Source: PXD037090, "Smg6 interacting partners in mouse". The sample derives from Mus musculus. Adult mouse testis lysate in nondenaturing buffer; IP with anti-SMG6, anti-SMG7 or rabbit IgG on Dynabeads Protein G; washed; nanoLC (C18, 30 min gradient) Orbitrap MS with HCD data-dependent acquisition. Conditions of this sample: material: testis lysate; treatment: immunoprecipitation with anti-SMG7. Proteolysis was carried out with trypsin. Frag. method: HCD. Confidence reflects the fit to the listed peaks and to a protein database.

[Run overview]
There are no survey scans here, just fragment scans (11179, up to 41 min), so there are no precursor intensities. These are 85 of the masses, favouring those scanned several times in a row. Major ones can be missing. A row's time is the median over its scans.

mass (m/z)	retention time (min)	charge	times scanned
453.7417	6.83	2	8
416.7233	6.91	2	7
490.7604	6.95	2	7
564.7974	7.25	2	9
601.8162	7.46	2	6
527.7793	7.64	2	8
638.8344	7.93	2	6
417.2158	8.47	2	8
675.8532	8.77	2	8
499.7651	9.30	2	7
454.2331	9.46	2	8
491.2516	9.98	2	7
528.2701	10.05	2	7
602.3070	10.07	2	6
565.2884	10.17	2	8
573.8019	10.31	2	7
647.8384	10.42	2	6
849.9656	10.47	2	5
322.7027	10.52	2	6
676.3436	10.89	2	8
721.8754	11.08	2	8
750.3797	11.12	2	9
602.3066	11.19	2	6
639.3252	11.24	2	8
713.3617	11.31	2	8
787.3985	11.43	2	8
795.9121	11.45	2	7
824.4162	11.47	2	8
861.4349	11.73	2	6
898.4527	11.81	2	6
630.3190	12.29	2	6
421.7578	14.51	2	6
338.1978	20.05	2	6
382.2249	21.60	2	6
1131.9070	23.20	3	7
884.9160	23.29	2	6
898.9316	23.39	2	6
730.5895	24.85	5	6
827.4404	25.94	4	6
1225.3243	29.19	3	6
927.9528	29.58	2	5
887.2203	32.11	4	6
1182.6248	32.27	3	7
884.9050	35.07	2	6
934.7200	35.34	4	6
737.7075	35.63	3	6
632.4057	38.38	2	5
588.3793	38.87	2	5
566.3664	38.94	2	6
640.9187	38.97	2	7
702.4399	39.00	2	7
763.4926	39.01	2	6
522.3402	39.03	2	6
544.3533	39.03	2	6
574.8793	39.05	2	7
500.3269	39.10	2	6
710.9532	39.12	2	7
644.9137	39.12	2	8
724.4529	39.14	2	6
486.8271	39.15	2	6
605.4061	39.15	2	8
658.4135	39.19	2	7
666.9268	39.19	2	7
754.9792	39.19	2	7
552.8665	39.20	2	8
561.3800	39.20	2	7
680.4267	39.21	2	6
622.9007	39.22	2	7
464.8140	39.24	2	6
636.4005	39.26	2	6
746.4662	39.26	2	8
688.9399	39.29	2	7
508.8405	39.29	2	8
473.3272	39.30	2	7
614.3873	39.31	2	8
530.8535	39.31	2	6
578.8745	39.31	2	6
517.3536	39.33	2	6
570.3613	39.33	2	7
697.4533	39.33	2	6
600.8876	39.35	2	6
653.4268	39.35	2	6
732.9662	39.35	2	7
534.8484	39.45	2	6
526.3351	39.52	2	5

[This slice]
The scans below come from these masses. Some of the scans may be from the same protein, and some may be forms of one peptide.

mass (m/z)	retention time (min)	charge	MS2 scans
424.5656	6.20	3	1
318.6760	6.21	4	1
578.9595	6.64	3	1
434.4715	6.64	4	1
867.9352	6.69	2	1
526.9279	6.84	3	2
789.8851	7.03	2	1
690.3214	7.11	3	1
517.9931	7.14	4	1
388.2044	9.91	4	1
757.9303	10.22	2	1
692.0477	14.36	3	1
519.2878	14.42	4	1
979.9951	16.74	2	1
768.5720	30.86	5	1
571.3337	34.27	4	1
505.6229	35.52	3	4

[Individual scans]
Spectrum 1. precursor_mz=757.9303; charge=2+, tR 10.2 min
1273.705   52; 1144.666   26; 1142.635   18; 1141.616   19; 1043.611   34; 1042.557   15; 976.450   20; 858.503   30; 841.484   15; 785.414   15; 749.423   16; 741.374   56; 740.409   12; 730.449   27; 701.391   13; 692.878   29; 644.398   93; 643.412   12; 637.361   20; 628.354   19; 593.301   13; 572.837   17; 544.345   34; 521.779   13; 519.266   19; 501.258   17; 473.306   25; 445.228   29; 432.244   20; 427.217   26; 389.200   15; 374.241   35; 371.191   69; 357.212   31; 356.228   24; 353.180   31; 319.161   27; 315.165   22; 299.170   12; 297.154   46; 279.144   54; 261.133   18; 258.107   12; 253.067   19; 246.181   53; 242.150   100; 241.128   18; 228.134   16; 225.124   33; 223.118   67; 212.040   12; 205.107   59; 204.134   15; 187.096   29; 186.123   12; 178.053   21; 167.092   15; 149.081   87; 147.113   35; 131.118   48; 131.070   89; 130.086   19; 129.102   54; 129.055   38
Ion assignments:
147.11: y1
246.18: y2
374.24: y3
473.31: y4
544.35: y5
643.41: y6
730.45: y7
858.50: y8
1043.61: y10
1144.67: y11
572.84: y11(2+)
1273.71: y12
637.36: y12(2+)
701.39: y13(2+)
242.15: b2
371.19: b3
785.41: b7
1042.56: b10
521.78: b10(2+)
1141.62: b11
129.10: y1-H2O
130.09: y1-NH3
356.23: y3-H2O
357.21: y3-NH3
841.48: y8-NH3
628.35: y12-H2O(2+)
692.88: y13-NH3(2+)
225.12: b2-NH3
353.18: b3-H2O
749.42: p-NH3(2+)
186.12: int GK
228.13: int VQ
258.11: int QE
297.15: int QSV-H2O
299.17: int AVQ
315.17: int QSV
Possible sequences:
1) LQETGKQSVAVQVK, 0.99
From: Isoform 3 of Nonsense-mediated mRNA decay factor SMG7 (Smg7, Q5RJH6-3)

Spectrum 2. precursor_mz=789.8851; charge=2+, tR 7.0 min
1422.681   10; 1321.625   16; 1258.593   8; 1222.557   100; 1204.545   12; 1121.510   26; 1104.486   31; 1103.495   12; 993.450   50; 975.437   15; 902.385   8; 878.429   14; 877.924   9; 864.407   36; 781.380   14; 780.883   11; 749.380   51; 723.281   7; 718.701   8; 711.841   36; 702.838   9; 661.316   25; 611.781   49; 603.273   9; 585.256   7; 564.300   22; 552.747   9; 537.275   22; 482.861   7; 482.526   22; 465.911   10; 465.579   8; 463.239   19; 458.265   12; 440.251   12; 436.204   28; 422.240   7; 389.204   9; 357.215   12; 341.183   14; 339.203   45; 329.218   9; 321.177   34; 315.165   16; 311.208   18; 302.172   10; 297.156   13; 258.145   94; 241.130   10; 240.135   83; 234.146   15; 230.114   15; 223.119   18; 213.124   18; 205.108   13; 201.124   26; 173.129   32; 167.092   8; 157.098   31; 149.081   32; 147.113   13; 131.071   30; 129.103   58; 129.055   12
Ion assignments:
147.11: y1
234.15: y2
321.18: y3
436.20: y4
564.30: y5
749.38: y7
864.41: y8
993.45: y9
1121.51: y10
1222.56: y11
611.78: y11(2+)
1321.63: y12
661.32: y12(2+)
1422.68: y13
711.84: y13(2+)
157.10: b2
258.15: b3
357.22: b4
458.27: b5
1258.59: b12
975.44: y9-H2O
1103.50: y10-H2O
1104.49: y10-NH3
552.75: y10-NH3(2+)
1204.55: y11-H2O
603.27: y11-NH3(2+)
702.84: y13-H2O(2+)
240.14: b3-H2O
339.20: b4-H2O
440.25: b5-H2O
129.10: a2
329.22: a4
780.88: p-H2O(2+)
781.38: p-NH3(2+)
173.13: int VT-CO
201.12: int VT
230.11: int TQ
302.17: int TVT
Possible sequences:
1) GVTVTQEDGQKDSSK, 0.99
From: Isoform 3 of Nonsense-mediated mRNA decay factor SMG7 (Smg7, Q5RJH6-3)

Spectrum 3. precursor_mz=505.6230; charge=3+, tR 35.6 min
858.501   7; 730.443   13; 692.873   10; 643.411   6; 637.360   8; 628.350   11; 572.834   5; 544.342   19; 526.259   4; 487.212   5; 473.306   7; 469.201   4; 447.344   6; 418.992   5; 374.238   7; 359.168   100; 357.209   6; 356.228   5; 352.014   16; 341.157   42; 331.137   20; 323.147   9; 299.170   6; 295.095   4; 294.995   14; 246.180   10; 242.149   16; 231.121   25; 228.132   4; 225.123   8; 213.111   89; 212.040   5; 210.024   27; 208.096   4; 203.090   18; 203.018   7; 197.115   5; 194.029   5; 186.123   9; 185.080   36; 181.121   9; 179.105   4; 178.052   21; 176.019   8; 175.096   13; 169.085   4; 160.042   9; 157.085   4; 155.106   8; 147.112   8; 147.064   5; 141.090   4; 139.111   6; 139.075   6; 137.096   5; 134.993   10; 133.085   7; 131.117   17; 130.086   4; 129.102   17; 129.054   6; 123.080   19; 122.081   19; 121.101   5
The same neutral mass as scan 1, at another charge, but 25 min later. Recurring here: that scan's y3, y4, y5, y6, y7, y8, y11(2+) and y12(2+).
Ion assignments:
147.11: y1
246.18: y2
374.24: y3
473.31: y4
544.34: y5
643.41: y6
730.44: y7
858.50: y8
572.83: y11(2+)
637.36: y12(2+)
242.15: b2
129.10: y1-H2O
130.09: y1-NH3
356.23: y3-H2O
357.21: y3-NH3
628.35: y12-H2O(2+)
692.87: y13-NH3(2+)
225.12: b2-NH3
Possible sequences:
1) LQETGKQSVAVQVK, 0.99
From: Isoform 3 of Nonsense-mediated mRNA decay factor SMG7 (Smg7, Q5RJH6-3)

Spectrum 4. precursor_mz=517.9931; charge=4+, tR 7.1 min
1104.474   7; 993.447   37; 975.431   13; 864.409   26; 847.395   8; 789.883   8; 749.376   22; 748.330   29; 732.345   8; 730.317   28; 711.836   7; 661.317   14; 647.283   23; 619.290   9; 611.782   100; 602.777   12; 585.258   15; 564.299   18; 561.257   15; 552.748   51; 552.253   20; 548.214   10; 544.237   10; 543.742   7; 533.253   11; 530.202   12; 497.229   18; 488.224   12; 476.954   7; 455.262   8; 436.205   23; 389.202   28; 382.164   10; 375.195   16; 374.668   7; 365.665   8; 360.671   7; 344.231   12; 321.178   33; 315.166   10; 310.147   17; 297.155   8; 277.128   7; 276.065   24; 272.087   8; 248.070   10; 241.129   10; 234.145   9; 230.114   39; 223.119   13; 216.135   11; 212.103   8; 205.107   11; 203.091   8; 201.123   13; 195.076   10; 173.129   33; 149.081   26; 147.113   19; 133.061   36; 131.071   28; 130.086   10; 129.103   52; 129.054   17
Against scan 2, this peptide measures about 490.19 Da heavier. Shared peaks include that scan's y4, y5, y7, y8, y9, y11(2+), y12(2+) and y13(2+). Shifted by that mass: that scan's b2 to 647.28 (b6 here), b3 to 748.33 (b7 here), b4 to 847.40 (b8 here).
Ion assignments:
147.11: y1
234.15: y2
321.18: y3
436.21: y4
564.30: y5
749.38: y7
375.20: y7(2+)
864.41: y8
993.45: y9
497.23: y9(2+)
561.26: y10(2+)
611.78: y11(2+)
661.32: y12(2+)
711.84: y13(2+)
789.88: y15(2+)
276.07: b2
548.21: b5
647.28: b6
748.33: b7
374.67: b7(2+)
847.40: b8
129.10: y1-H2O
130.09: y1-NH3
216.14: y2-H2O
732.35: y7-NH3
975.43: y9-H2O
488.22: y9-H2O(2+)
1104.47: y10-NH3
552.25: y10-H2O(2+)
552.75: y10-NH3(2+)
602.78: y11-H2O(2+)
530.20: b5-H2O
730.32: b7-H2O
365.67: b7-H2O(2+)
248.07: a2
619.29: a6
173.13: int VT-CO
201.12: int VT
212.10: int TQ-H2O
230.11: int TQ
Possible sequences:
1) DC[+57.0215]SKGVTVTQEDGQKDSSK, 0.99
From: Isoform 3 of Nonsense-mediated mRNA decay factor SMG7 (Smg7, Q5RJH6-3)

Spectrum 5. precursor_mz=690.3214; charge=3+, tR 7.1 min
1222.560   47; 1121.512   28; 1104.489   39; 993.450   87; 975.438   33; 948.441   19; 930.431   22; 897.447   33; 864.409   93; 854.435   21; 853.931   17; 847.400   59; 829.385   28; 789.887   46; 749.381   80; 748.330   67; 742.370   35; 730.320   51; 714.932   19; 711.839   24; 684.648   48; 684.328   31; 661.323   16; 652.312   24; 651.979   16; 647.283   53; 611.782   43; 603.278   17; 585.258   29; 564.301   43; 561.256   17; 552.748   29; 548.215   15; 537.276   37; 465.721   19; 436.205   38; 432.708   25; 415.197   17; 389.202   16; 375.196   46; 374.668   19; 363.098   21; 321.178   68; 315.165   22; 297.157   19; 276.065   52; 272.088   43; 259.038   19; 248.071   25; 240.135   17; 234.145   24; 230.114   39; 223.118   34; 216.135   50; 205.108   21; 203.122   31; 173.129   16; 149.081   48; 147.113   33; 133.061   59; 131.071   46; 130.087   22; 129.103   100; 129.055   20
The same neutral mass as scan 4, at another charge and at about the same time. Shared peaks include scan 4's y7(2+), y8, y9, y10(2+), y11(2+), y12(2+), y13(2+) and y15(2+).
Ion assignments:
147.11: y1
234.15: y2
321.18: y3
436.21: y4
564.30: y5
749.38: y7
375.20: y7(2+)
864.41: y8
432.71: y8(2+)
993.45: y9
1121.51: y10
561.26: y10(2+)
1222.56: y11
611.78: y11(2+)
661.32: y12(2+)
711.84: y13(2+)
789.89: y15(2+)
853.93: y16(2+)
897.45: y17(2+)
651.98: y18(3+)
276.07: b2
363.10: b3
548.22: b5
647.28: b6
748.33: b7
374.67: b7(2+)
847.40: b8
948.44: b9
603.28: b11(2+)
129.10: y1-H2O
130.09: y1-NH3
216.14: y2-H2O
975.44: y9-H2O
1104.49: y10-NH3
552.75: y10-NH3(2+)
652.31: y12-H2O(2+)
730.32: b7-H2O
829.39: b8-H2O
415.20: b8-H2O(2+)
930.43: b9-H2O
465.72: b9-H2O(2+)
248.07: a2
684.65: p-NH3(3+)
230.11: int TQ
854.44: y16(2+) M+1
Possible sequences:
1) DC[+57.0215]SKGVTVTQEDGQKDSSK, 0.99
From: Isoform 3 of Nonsense-mediated mRNA decay factor SMG7 (Smg7, Q5RJH6-3)

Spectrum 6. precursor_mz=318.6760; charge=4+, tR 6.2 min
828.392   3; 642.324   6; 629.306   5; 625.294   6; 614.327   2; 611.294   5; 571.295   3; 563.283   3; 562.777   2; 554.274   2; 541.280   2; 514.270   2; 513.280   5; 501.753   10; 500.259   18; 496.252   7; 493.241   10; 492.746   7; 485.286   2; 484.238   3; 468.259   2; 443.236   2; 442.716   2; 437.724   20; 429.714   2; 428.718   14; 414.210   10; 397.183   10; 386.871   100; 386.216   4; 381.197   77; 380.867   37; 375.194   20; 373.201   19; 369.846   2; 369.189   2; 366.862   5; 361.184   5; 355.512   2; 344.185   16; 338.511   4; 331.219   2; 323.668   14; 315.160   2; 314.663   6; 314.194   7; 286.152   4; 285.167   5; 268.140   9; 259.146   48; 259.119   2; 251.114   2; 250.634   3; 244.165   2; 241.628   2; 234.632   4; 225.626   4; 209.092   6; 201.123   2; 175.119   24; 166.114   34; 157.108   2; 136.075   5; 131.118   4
Ion assignments:
175.12: y1
331.22: y2
166.11: y2(2+)
259.15: y4(2+)
323.67: y5(2+)
373.20: y6(2+)
437.72: y7(2+)
344.19: y8(3+)
386.87: y9(3+)
157.11: y1-H2O
314.19: y2-NH3
443.24: y3-NH3
500.26: y4-NH3
250.63: y4-NH3(2+)
629.31: y5-NH3
314.66: y5-H2O(2+)
428.72: y7-H2O(2+)
571.30: y9-NH3(2+)
268.14: int RE-H2O
285.17: int QR
286.15: int RE
414.21: int QRE
513.28: int QREV
Possible sequences:
1) LQREVEGERR, 0.99
From: Isoform 2 of Tropomyosin alpha-3 chain (Tpm3, P21107-2) (or a close relative)

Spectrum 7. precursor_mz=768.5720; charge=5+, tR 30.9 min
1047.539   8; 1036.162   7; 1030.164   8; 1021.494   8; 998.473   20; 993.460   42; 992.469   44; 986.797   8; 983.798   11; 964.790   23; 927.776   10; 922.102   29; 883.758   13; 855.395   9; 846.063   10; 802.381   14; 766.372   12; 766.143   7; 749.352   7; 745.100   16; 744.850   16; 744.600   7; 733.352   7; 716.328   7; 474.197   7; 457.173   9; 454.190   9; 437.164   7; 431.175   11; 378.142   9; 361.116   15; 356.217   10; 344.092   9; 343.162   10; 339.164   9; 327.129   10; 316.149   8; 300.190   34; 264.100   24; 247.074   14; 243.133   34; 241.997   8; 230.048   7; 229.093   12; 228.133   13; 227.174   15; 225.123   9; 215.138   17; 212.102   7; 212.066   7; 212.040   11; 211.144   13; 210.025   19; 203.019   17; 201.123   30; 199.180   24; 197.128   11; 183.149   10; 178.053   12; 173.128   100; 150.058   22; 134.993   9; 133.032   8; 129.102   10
Ion assignments:
150.06: y1
264.10: y2
378.14: y3
733.35: y6
201.12: b2
316.15: b3
431.18: b4
802.38: b21(3+)
846.06: b22(3+)
883.76: b23(3+)
922.10: b24(3+)
964.79: b25(3+)
998.47: b26(3+)
1036.16: b27(3+)
247.07: y2-NH3
361.12: y3-NH3
474.20: y4-NH3
716.33: y6-NH3
173.13: a2
356.22: int LLE
Possible sequences:
1) SIDDLEEKVAHAKEENLSMHQMLDQTLLELNNM, 0.90
From: a variant or close relative of Isoform 2 of Tropomyosin alpha-3 chain (Tpm3, P21107-2)

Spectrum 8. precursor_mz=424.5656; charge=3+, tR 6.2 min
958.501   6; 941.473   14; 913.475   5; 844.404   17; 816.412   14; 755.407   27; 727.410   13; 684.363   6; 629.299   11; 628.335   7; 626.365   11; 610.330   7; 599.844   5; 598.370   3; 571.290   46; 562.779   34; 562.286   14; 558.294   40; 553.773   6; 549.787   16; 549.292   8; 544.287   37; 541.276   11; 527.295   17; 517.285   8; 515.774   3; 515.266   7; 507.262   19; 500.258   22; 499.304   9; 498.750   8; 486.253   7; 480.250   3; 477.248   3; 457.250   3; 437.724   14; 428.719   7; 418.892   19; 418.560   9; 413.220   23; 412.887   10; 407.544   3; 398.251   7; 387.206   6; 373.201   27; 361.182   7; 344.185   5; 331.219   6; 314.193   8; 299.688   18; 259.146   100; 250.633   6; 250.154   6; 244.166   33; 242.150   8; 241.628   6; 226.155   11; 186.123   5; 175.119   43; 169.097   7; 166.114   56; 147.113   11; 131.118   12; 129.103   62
The same neutral mass as scan 6, at another charge and at about the same time. Recurring here: that scan's y1, y2, y2(2+), y4(2+), y6(2+), y7(2+) and y8(3+).
Ion assignments:
175.12: y1
331.22: y2
166.11: y2(2+)
517.29: y4
259.15: y4(2+)
373.20: y6(2+)
437.72: y7(2+)
515.77: y8(2+)
344.19: y8(3+)
242.15: b2
398.25: b3
527.30: b4
626.37: b5
755.41: b6
941.47: b8
549.29: b9(2+)
314.19: y2-NH3
500.26: y4-NH3
250.63: y4-NH3(2+)
629.30: y5-NH3
428.72: y7-H2O(2+)
507.26: y8-NH3(2+)
571.29: y9-NH3(2+)
598.37: a5
727.41: a6
913.48: a8
418.56: p-H2O(3+)
418.89: p-NH3(3+)
Possible sequences:
1) LQREVEGERR, 0.99
From: Isoform 2 of Tropomyosin alpha-3 chain (Tpm3, P21107-2) (or a close relative)

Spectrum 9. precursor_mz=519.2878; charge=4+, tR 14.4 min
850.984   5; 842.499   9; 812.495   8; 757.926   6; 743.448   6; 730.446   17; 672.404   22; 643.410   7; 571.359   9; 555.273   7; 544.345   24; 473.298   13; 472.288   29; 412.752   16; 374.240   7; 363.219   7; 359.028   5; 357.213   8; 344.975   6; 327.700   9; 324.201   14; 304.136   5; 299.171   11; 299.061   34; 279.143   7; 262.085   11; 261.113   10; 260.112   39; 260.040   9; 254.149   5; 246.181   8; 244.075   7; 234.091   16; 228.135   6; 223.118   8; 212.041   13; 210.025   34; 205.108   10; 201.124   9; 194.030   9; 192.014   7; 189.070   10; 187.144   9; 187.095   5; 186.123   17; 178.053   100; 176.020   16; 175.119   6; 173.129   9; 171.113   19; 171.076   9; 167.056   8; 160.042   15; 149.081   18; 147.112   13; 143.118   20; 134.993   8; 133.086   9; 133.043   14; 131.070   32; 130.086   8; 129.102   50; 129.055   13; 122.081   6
Relative to scan 3, this peptide measures about 559.27 Da heavier. Recurring here: scan 3's y1, y2, y3, y5, y6 and y7.
Ion assignments:
147.11: y1
246.18: y2
374.24: y3
544.35: y5
643.41: y6
730.45: y7
757.93: y14(2+)
262.09: b2
129.10: y1-H2O
130.09: y1-NH3
357.21: y3-NH3
244.08: b2-H2O
133.04: a1
234.09: a2
Possible sequences:
1) C[+57.0215]TLGKLQETGKQSVAVQVK, 0.90
From: Isoform 3 of Nonsense-mediated mRNA decay factor SMG7 (Smg7, Q5RJH6-3)

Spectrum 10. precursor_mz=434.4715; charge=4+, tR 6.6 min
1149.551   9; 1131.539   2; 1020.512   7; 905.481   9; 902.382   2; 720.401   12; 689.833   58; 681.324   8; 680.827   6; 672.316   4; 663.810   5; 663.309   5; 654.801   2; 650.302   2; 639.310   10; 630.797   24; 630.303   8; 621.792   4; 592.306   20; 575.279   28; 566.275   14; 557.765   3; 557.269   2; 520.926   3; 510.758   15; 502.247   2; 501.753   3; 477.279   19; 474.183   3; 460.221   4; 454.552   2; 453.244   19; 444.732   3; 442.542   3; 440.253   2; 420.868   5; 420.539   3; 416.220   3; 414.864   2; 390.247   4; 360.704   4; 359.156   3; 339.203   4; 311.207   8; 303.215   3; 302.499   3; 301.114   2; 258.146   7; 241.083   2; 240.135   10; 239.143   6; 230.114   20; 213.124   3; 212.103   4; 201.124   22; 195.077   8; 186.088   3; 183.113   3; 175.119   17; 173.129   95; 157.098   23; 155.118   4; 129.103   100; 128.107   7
Relative to scan 2, this peptide measures about 156.10 Da heavier. Shared peaks include that scan's b2 and b3. Moved by the same mass: that scan's y1 to 303.22 (y2 here), y2 to 390.25 (y3 here), y3 to 477.28 (y4 here), y4 to 592.31 (y5 here), y5 to 720.40 (y6 here).
Ion assignments:
175.12: y1
303.22: y2
390.25: y3
477.28: y4
239.14: y4(2+)
592.31: y5
720.40: y6
360.70: y6(2+)
905.48: y8
453.24: y8(2+)
302.50: y8(3+)
1020.51: y9
510.76: y9(2+)
1149.55: y10
575.28: y10(2+)
639.31: y11(2+)
689.83: y12(2+)
460.22: y12(3+)
157.10: b2
258.15: b3
520.93: b15(3+)
416.22: y7-NH3(2+)
444.73: y8-NH3(2+)
501.75: y9-H2O(2+)
502.25: y9-NH3(2+)
1131.54: y10-H2O
566.28: y10-H2O(2+)
630.30: y11-H2O(2+)
630.80: y11-NH3(2+)
680.83: y12-H2O(2+)
681.32: y12-NH3(2+)
240.14: b3-H2O
339.20: b4-H2O
440.25: b5-H2O
129.10: a2
173.13: int VT-CO
183.11: int VT-H2O
186.09: int GQ
201.12: int VT
212.10: int TQ-H2O
230.11: int TQ
301.11: int DGQ
359.16: int TQE
474.18: int TQED
Possible sequences:
1) GVTVTQEDGQKDSSKR, 0.99
From: Isoform 3 of Nonsense-mediated mRNA decay factor SMG7 (Smg7, Q5RJH6-3)

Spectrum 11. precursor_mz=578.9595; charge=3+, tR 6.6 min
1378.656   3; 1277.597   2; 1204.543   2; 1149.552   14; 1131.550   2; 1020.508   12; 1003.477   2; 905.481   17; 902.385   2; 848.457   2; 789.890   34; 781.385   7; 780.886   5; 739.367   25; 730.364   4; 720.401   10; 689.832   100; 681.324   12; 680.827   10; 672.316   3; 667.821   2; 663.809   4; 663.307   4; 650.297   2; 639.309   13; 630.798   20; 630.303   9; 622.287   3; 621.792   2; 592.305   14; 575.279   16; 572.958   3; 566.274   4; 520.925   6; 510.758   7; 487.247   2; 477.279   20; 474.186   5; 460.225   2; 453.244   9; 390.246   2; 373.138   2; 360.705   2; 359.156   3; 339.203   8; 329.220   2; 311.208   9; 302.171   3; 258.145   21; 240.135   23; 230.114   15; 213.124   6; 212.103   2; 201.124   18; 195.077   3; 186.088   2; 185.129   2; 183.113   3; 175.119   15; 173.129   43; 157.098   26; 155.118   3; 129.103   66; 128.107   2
Same neutral mass as scan 10, in a different charge state and at about the same time. Recurring here: that scan's y8, y8(2+), y9, y9(2+), y10, y10(2+), y11(2+) and y12(2+).
Ion assignments:
175.12: y1
390.25: y3
477.28: y4
592.31: y5
720.40: y6
360.71: y6(2+)
848.46: y7
905.48: y8
453.24: y8(2+)
1020.51: y9
510.76: y9(2+)
1149.55: y10
575.28: y10(2+)
639.31: y11(2+)
1378.66: y12
689.83: y12(2+)
739.37: y13(2+)
789.89: y14(2+)
157.10: b2
258.15: b3
780.89: b15(2+)
1003.48: y9-NH3
1131.55: y10-H2O
566.27: y10-H2O(2+)
630.30: y11-H2O(2+)
630.80: y11-NH3(2+)
680.83: y12-H2O(2+)
681.32: y12-NH3(2+)
730.36: y13-H2O(2+)
781.39: y14-NH3(2+)
240.14: b3-H2O
339.20: b4-H2O
129.10: a2
572.96: p-H2O(3+)
173.13: int VT-CO
183.11: int VT-H2O
186.09: int GQ
201.12: int VT
212.10: int TQ-H2O
230.11: int TQ
302.17: int TVT
359.16: int TQE
373.14: int QED
474.19: int TQED
Possible sequences:
1) GVTVTQEDGQKDSSKR, 0.99
From: Isoform 3 of Nonsense-mediated mRNA decay factor SMG7 (Smg7, Q5RJH6-3)

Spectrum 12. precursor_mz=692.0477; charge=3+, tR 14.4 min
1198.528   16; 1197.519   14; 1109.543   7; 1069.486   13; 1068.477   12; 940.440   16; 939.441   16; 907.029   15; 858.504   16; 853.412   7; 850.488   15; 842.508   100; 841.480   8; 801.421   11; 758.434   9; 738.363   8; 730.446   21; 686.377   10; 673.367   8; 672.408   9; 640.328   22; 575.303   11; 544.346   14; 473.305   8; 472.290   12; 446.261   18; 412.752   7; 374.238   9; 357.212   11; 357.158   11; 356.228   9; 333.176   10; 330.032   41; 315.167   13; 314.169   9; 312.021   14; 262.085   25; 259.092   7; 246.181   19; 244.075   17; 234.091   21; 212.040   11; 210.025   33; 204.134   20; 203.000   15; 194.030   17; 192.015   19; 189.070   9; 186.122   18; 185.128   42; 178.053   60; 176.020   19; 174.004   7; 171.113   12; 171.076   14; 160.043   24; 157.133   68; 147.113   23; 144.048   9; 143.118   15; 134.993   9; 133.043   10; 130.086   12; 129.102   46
Same neutral mass as scan 9, at another charge and at about the same time. Shared peaks include scan 9's b2, y1, y2, y3, y5 and y7.
Ion assignments:
147.11: y1
246.18: y2
374.24: y3
473.31: y4
544.35: y5
730.45: y7
858.50: y8
850.49: y16(2+)
907.03: y17(2+)
262.09: b2
673.37: b6
801.42: b7
129.10: y1-H2O
130.09: y1-NH3
356.23: y3-H2O
357.21: y3-NH3
841.48: y8-NH3
244.08: b2-H2O
357.16: b3-H2O
133.04: a1
234.09: a2
686.38: p-NH3(3+)
315.17: int QSV
Possible sequences:
1) C[+57.0215]TLGKLQETGKQSVAVQVK, 0.99
From: Isoform 3 of Nonsense-mediated mRNA decay factor SMG7 (Smg7, Q5RJH6-3)
Further peaks fit a co-eluting peptide: ALEESNYELEGK (2+), giving b2 185.13, y2 204.13, b3 314.17, y3 333.18, y4 446.26, y5 575.30, y6 738.36, y8 939.44, y9 1068.48, y10 1197.52

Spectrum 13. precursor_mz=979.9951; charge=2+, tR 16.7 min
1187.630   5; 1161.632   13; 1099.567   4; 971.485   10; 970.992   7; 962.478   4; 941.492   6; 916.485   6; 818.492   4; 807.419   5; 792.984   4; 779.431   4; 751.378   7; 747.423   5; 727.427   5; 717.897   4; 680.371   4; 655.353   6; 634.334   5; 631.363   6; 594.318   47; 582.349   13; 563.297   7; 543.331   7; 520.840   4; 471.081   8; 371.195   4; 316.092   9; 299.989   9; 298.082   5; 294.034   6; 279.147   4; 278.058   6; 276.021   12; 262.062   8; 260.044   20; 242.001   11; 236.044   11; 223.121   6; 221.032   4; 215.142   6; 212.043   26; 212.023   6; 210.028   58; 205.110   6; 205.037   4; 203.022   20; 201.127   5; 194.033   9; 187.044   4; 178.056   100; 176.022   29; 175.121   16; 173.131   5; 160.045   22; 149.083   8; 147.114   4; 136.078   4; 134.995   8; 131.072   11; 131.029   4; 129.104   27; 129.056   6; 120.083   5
Ion assignments:
175.12: y1
631.36: y6
1187.63: y11
594.32: y11(2+)
751.38: y14(2+)
201.13: b2
1099.57: y10-NH3
173.13: a2
970.99: p-H2O(2+)
971.49: p-NH3(2+)
Possible sequences:
1) SLQEQADAAEERAGSLQR, 0.90
From: a variant or close relative of Isoform 2 of Tropomyosin alpha-3 chain (Tpm3, P21107-2)

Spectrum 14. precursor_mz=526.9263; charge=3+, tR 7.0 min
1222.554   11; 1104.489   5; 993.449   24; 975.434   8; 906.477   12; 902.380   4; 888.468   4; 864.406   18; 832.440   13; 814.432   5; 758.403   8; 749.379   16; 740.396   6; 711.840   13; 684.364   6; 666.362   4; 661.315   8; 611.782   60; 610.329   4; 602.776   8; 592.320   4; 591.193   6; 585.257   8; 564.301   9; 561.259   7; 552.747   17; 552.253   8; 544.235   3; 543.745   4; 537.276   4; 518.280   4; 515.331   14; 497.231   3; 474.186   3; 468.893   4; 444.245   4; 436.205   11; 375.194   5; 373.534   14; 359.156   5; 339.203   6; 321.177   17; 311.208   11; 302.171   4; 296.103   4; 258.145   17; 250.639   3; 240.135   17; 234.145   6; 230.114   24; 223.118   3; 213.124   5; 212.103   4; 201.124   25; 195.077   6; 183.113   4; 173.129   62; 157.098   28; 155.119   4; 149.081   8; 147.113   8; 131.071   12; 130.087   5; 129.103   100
Same neutral mass as scan 2, at another charge and at about the same time. Recurring here: that scan's y5, y7, y8, y9, y11, y11(2+), y12(2+) and y13(2+).
Ion assignments:
147.11: y1
234.15: y2
321.18: y3
436.21: y4
564.30: y5
749.38: y7
375.19: y7(2+)
864.41: y8
993.45: y9
497.23: y9(2+)
561.26: y10(2+)
1222.55: y11
611.78: y11(2+)
661.32: y12(2+)
711.84: y13(2+)
157.10: b2
258.15: b3
130.09: y1-NH3
975.43: y9-H2O
1104.49: y10-NH3
552.25: y10-H2O(2+)
552.75: y10-NH3(2+)
602.78: y11-H2O(2+)
240.14: b3-H2O
339.20: b4-H2O
129.10: a2
173.13: int VT-CO
183.11: int VT-H2O
201.12: int VT
212.10: int TQ-H2O
230.11: int TQ
302.17: int TVT
359.16: int TQE
474.19: int TQED
Possible sequences:
1) GVTVTQEDGQKDSSK, 0.99
From: Isoform 3 of Nonsense-mediated mRNA decay factor SMG7 (Smg7, Q5RJH6-3)

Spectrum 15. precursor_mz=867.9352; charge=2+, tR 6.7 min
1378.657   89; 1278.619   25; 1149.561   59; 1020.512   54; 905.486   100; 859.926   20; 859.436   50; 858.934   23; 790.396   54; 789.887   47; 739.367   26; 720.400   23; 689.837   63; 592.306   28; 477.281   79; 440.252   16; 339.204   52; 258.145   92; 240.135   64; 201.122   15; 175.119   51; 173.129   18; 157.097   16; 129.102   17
The same neutral mass as scan 11, in a different charge state and at about the same time. Shared peaks include that scan's y6, y8, y9, y10, y12, y12(2+), y13(2+) and y14(2+).
Ion assignments:
175.12: y1
477.28: y4
592.31: y5
720.40: y6
905.49: y8
1020.51: y9
1149.56: y10
1378.66: y12
689.84: y12(2+)
739.37: y13(2+)
789.89: y14(2+)
157.10: b2
258.15: b3
240.14: b3-H2O
339.20: b4-H2O
440.25: b5-H2O
129.10: a2
858.93: p-H2O(2+)
859.44: p-NH3(2+)
173.13: int VT-CO
201.12: int VT
790.40: y14(2+) M+1
Possible sequences:
1) GVTVTQEDGQKDSSKR, 0.99
From: Isoform 3 of Nonsense-mediated mRNA decay factor SMG7 (Smg7, Q5RJH6-3)

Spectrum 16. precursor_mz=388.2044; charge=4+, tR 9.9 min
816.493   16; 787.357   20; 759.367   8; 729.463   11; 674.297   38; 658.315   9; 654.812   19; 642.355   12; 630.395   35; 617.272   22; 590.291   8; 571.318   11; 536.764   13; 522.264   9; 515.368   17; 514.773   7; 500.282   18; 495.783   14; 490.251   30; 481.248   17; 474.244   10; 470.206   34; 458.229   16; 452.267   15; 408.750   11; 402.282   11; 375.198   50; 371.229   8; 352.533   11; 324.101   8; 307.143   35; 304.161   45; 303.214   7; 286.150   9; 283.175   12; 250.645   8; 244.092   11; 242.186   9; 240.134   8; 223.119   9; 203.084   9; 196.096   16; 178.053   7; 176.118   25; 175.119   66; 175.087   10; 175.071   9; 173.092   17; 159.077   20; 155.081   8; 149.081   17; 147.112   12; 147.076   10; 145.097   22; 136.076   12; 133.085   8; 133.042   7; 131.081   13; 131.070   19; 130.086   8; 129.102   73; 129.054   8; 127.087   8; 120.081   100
Ion assignments:
175.12: y1
304.16: y2
375.20: y3
522.26: y4
490.25: y8(2+)
590.29: y10(2+)
654.81: y11(2+)
242.19: b2
371.23: b3
514.77: b9(2+)
286.15: y2-H2O
481.25: y8-H2O(2+)
120.08: immonium F
Possible sequences:
1) LKEAETRAEFAER, 0.99
From: Isoform 2 of Tropomyosin alpha-3 chain (Tpm3, P21107-2) (or a close relative)

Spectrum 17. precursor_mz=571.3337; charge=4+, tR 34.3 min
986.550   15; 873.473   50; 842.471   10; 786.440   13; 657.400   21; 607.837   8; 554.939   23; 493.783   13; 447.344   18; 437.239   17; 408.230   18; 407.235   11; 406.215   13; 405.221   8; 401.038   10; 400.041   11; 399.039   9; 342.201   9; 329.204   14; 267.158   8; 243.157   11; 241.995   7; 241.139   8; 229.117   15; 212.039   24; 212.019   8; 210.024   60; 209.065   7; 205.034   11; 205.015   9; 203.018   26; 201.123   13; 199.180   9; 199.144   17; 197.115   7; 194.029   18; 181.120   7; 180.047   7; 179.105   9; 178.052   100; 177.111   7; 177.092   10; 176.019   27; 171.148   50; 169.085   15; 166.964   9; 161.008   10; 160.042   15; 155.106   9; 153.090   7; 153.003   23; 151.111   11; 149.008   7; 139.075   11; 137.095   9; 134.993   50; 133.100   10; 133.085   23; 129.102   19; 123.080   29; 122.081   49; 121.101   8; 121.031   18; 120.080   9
Ion assignments:
657.40: y6
329.20: y6(2+)
786.44: y7
873.47: y8
437.24: y8(2+)
986.55: y9
493.78: y9(2+)
607.84: y11(2+)
199.14: b2
842.47: b7
171.15: a2
342.20: int ILD
Possible sequences:
1) VVEC[+57.0215]IKIILDLISESPIKGR, 0.90
From: Heterogeneous nuclear ribonucleoprotein K (Hnrnpk, P61979)

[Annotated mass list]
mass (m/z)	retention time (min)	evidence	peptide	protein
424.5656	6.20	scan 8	LQREVEGERR	Tpm3 (or a close relative)
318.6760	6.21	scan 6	LQREVEGERR	Tpm3 (or a close relative)
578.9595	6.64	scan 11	GVTVTQEDGQKDSSKR	Smg7
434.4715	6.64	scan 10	GVTVTQEDGQKDSSKR	Smg7
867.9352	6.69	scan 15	GVTVTQEDGQKDSSKR	Smg7
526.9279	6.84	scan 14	GVTVTQEDGQKDSSK	Smg7
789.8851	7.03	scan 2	GVTVTQEDGQKDSSK	Smg7
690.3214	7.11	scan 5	DC[+57.0215]SKGVTVTQEDGQKDSSK	Smg7
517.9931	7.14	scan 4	DC[+57.0215]SKGVTVTQEDGQKDSSK	Smg7
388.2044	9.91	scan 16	LKEAETRAEFAER	Tpm3 (or a close relative)
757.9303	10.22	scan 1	LQETGKQSVAVQVK	Smg7
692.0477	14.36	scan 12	C[+57.0215]TLGKLQETGKQSVAVQVK	Smg7
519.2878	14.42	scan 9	C[+57.0215]TLGKLQETGKQSVAVQVK	Smg7
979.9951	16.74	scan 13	SLQEQADAAEERAGSLQR	a variant or close relative of Tpm3
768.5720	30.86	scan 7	SIDDLEEKVAHAKEENLSMHQMLDQTLLELNNM	a variant or close relative of Tpm3
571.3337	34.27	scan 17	VVEC[+57.0215]IKIILDLISESPIKGR	Hnrnpk
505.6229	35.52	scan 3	LQETGKQSVAVQVK	Smg7

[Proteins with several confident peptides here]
- Scans 1, 2, 3, 4, 5, 9, 10, 11, 12, 14 and 15: 5 peptides of Isoform 3 of Nonsense-mediated mRNA decay factor SMG7 (Smg7, Q5RJH6-3). These scans cover residues 569-588 and 595-613 of its 1134 residues.
- Scans 6, 7, 8, 13 and 16: 4 peptides of Isoform 2 of Tropomyosin alpha-3 chain (Tpm3, P21107-2) or of its close relatives.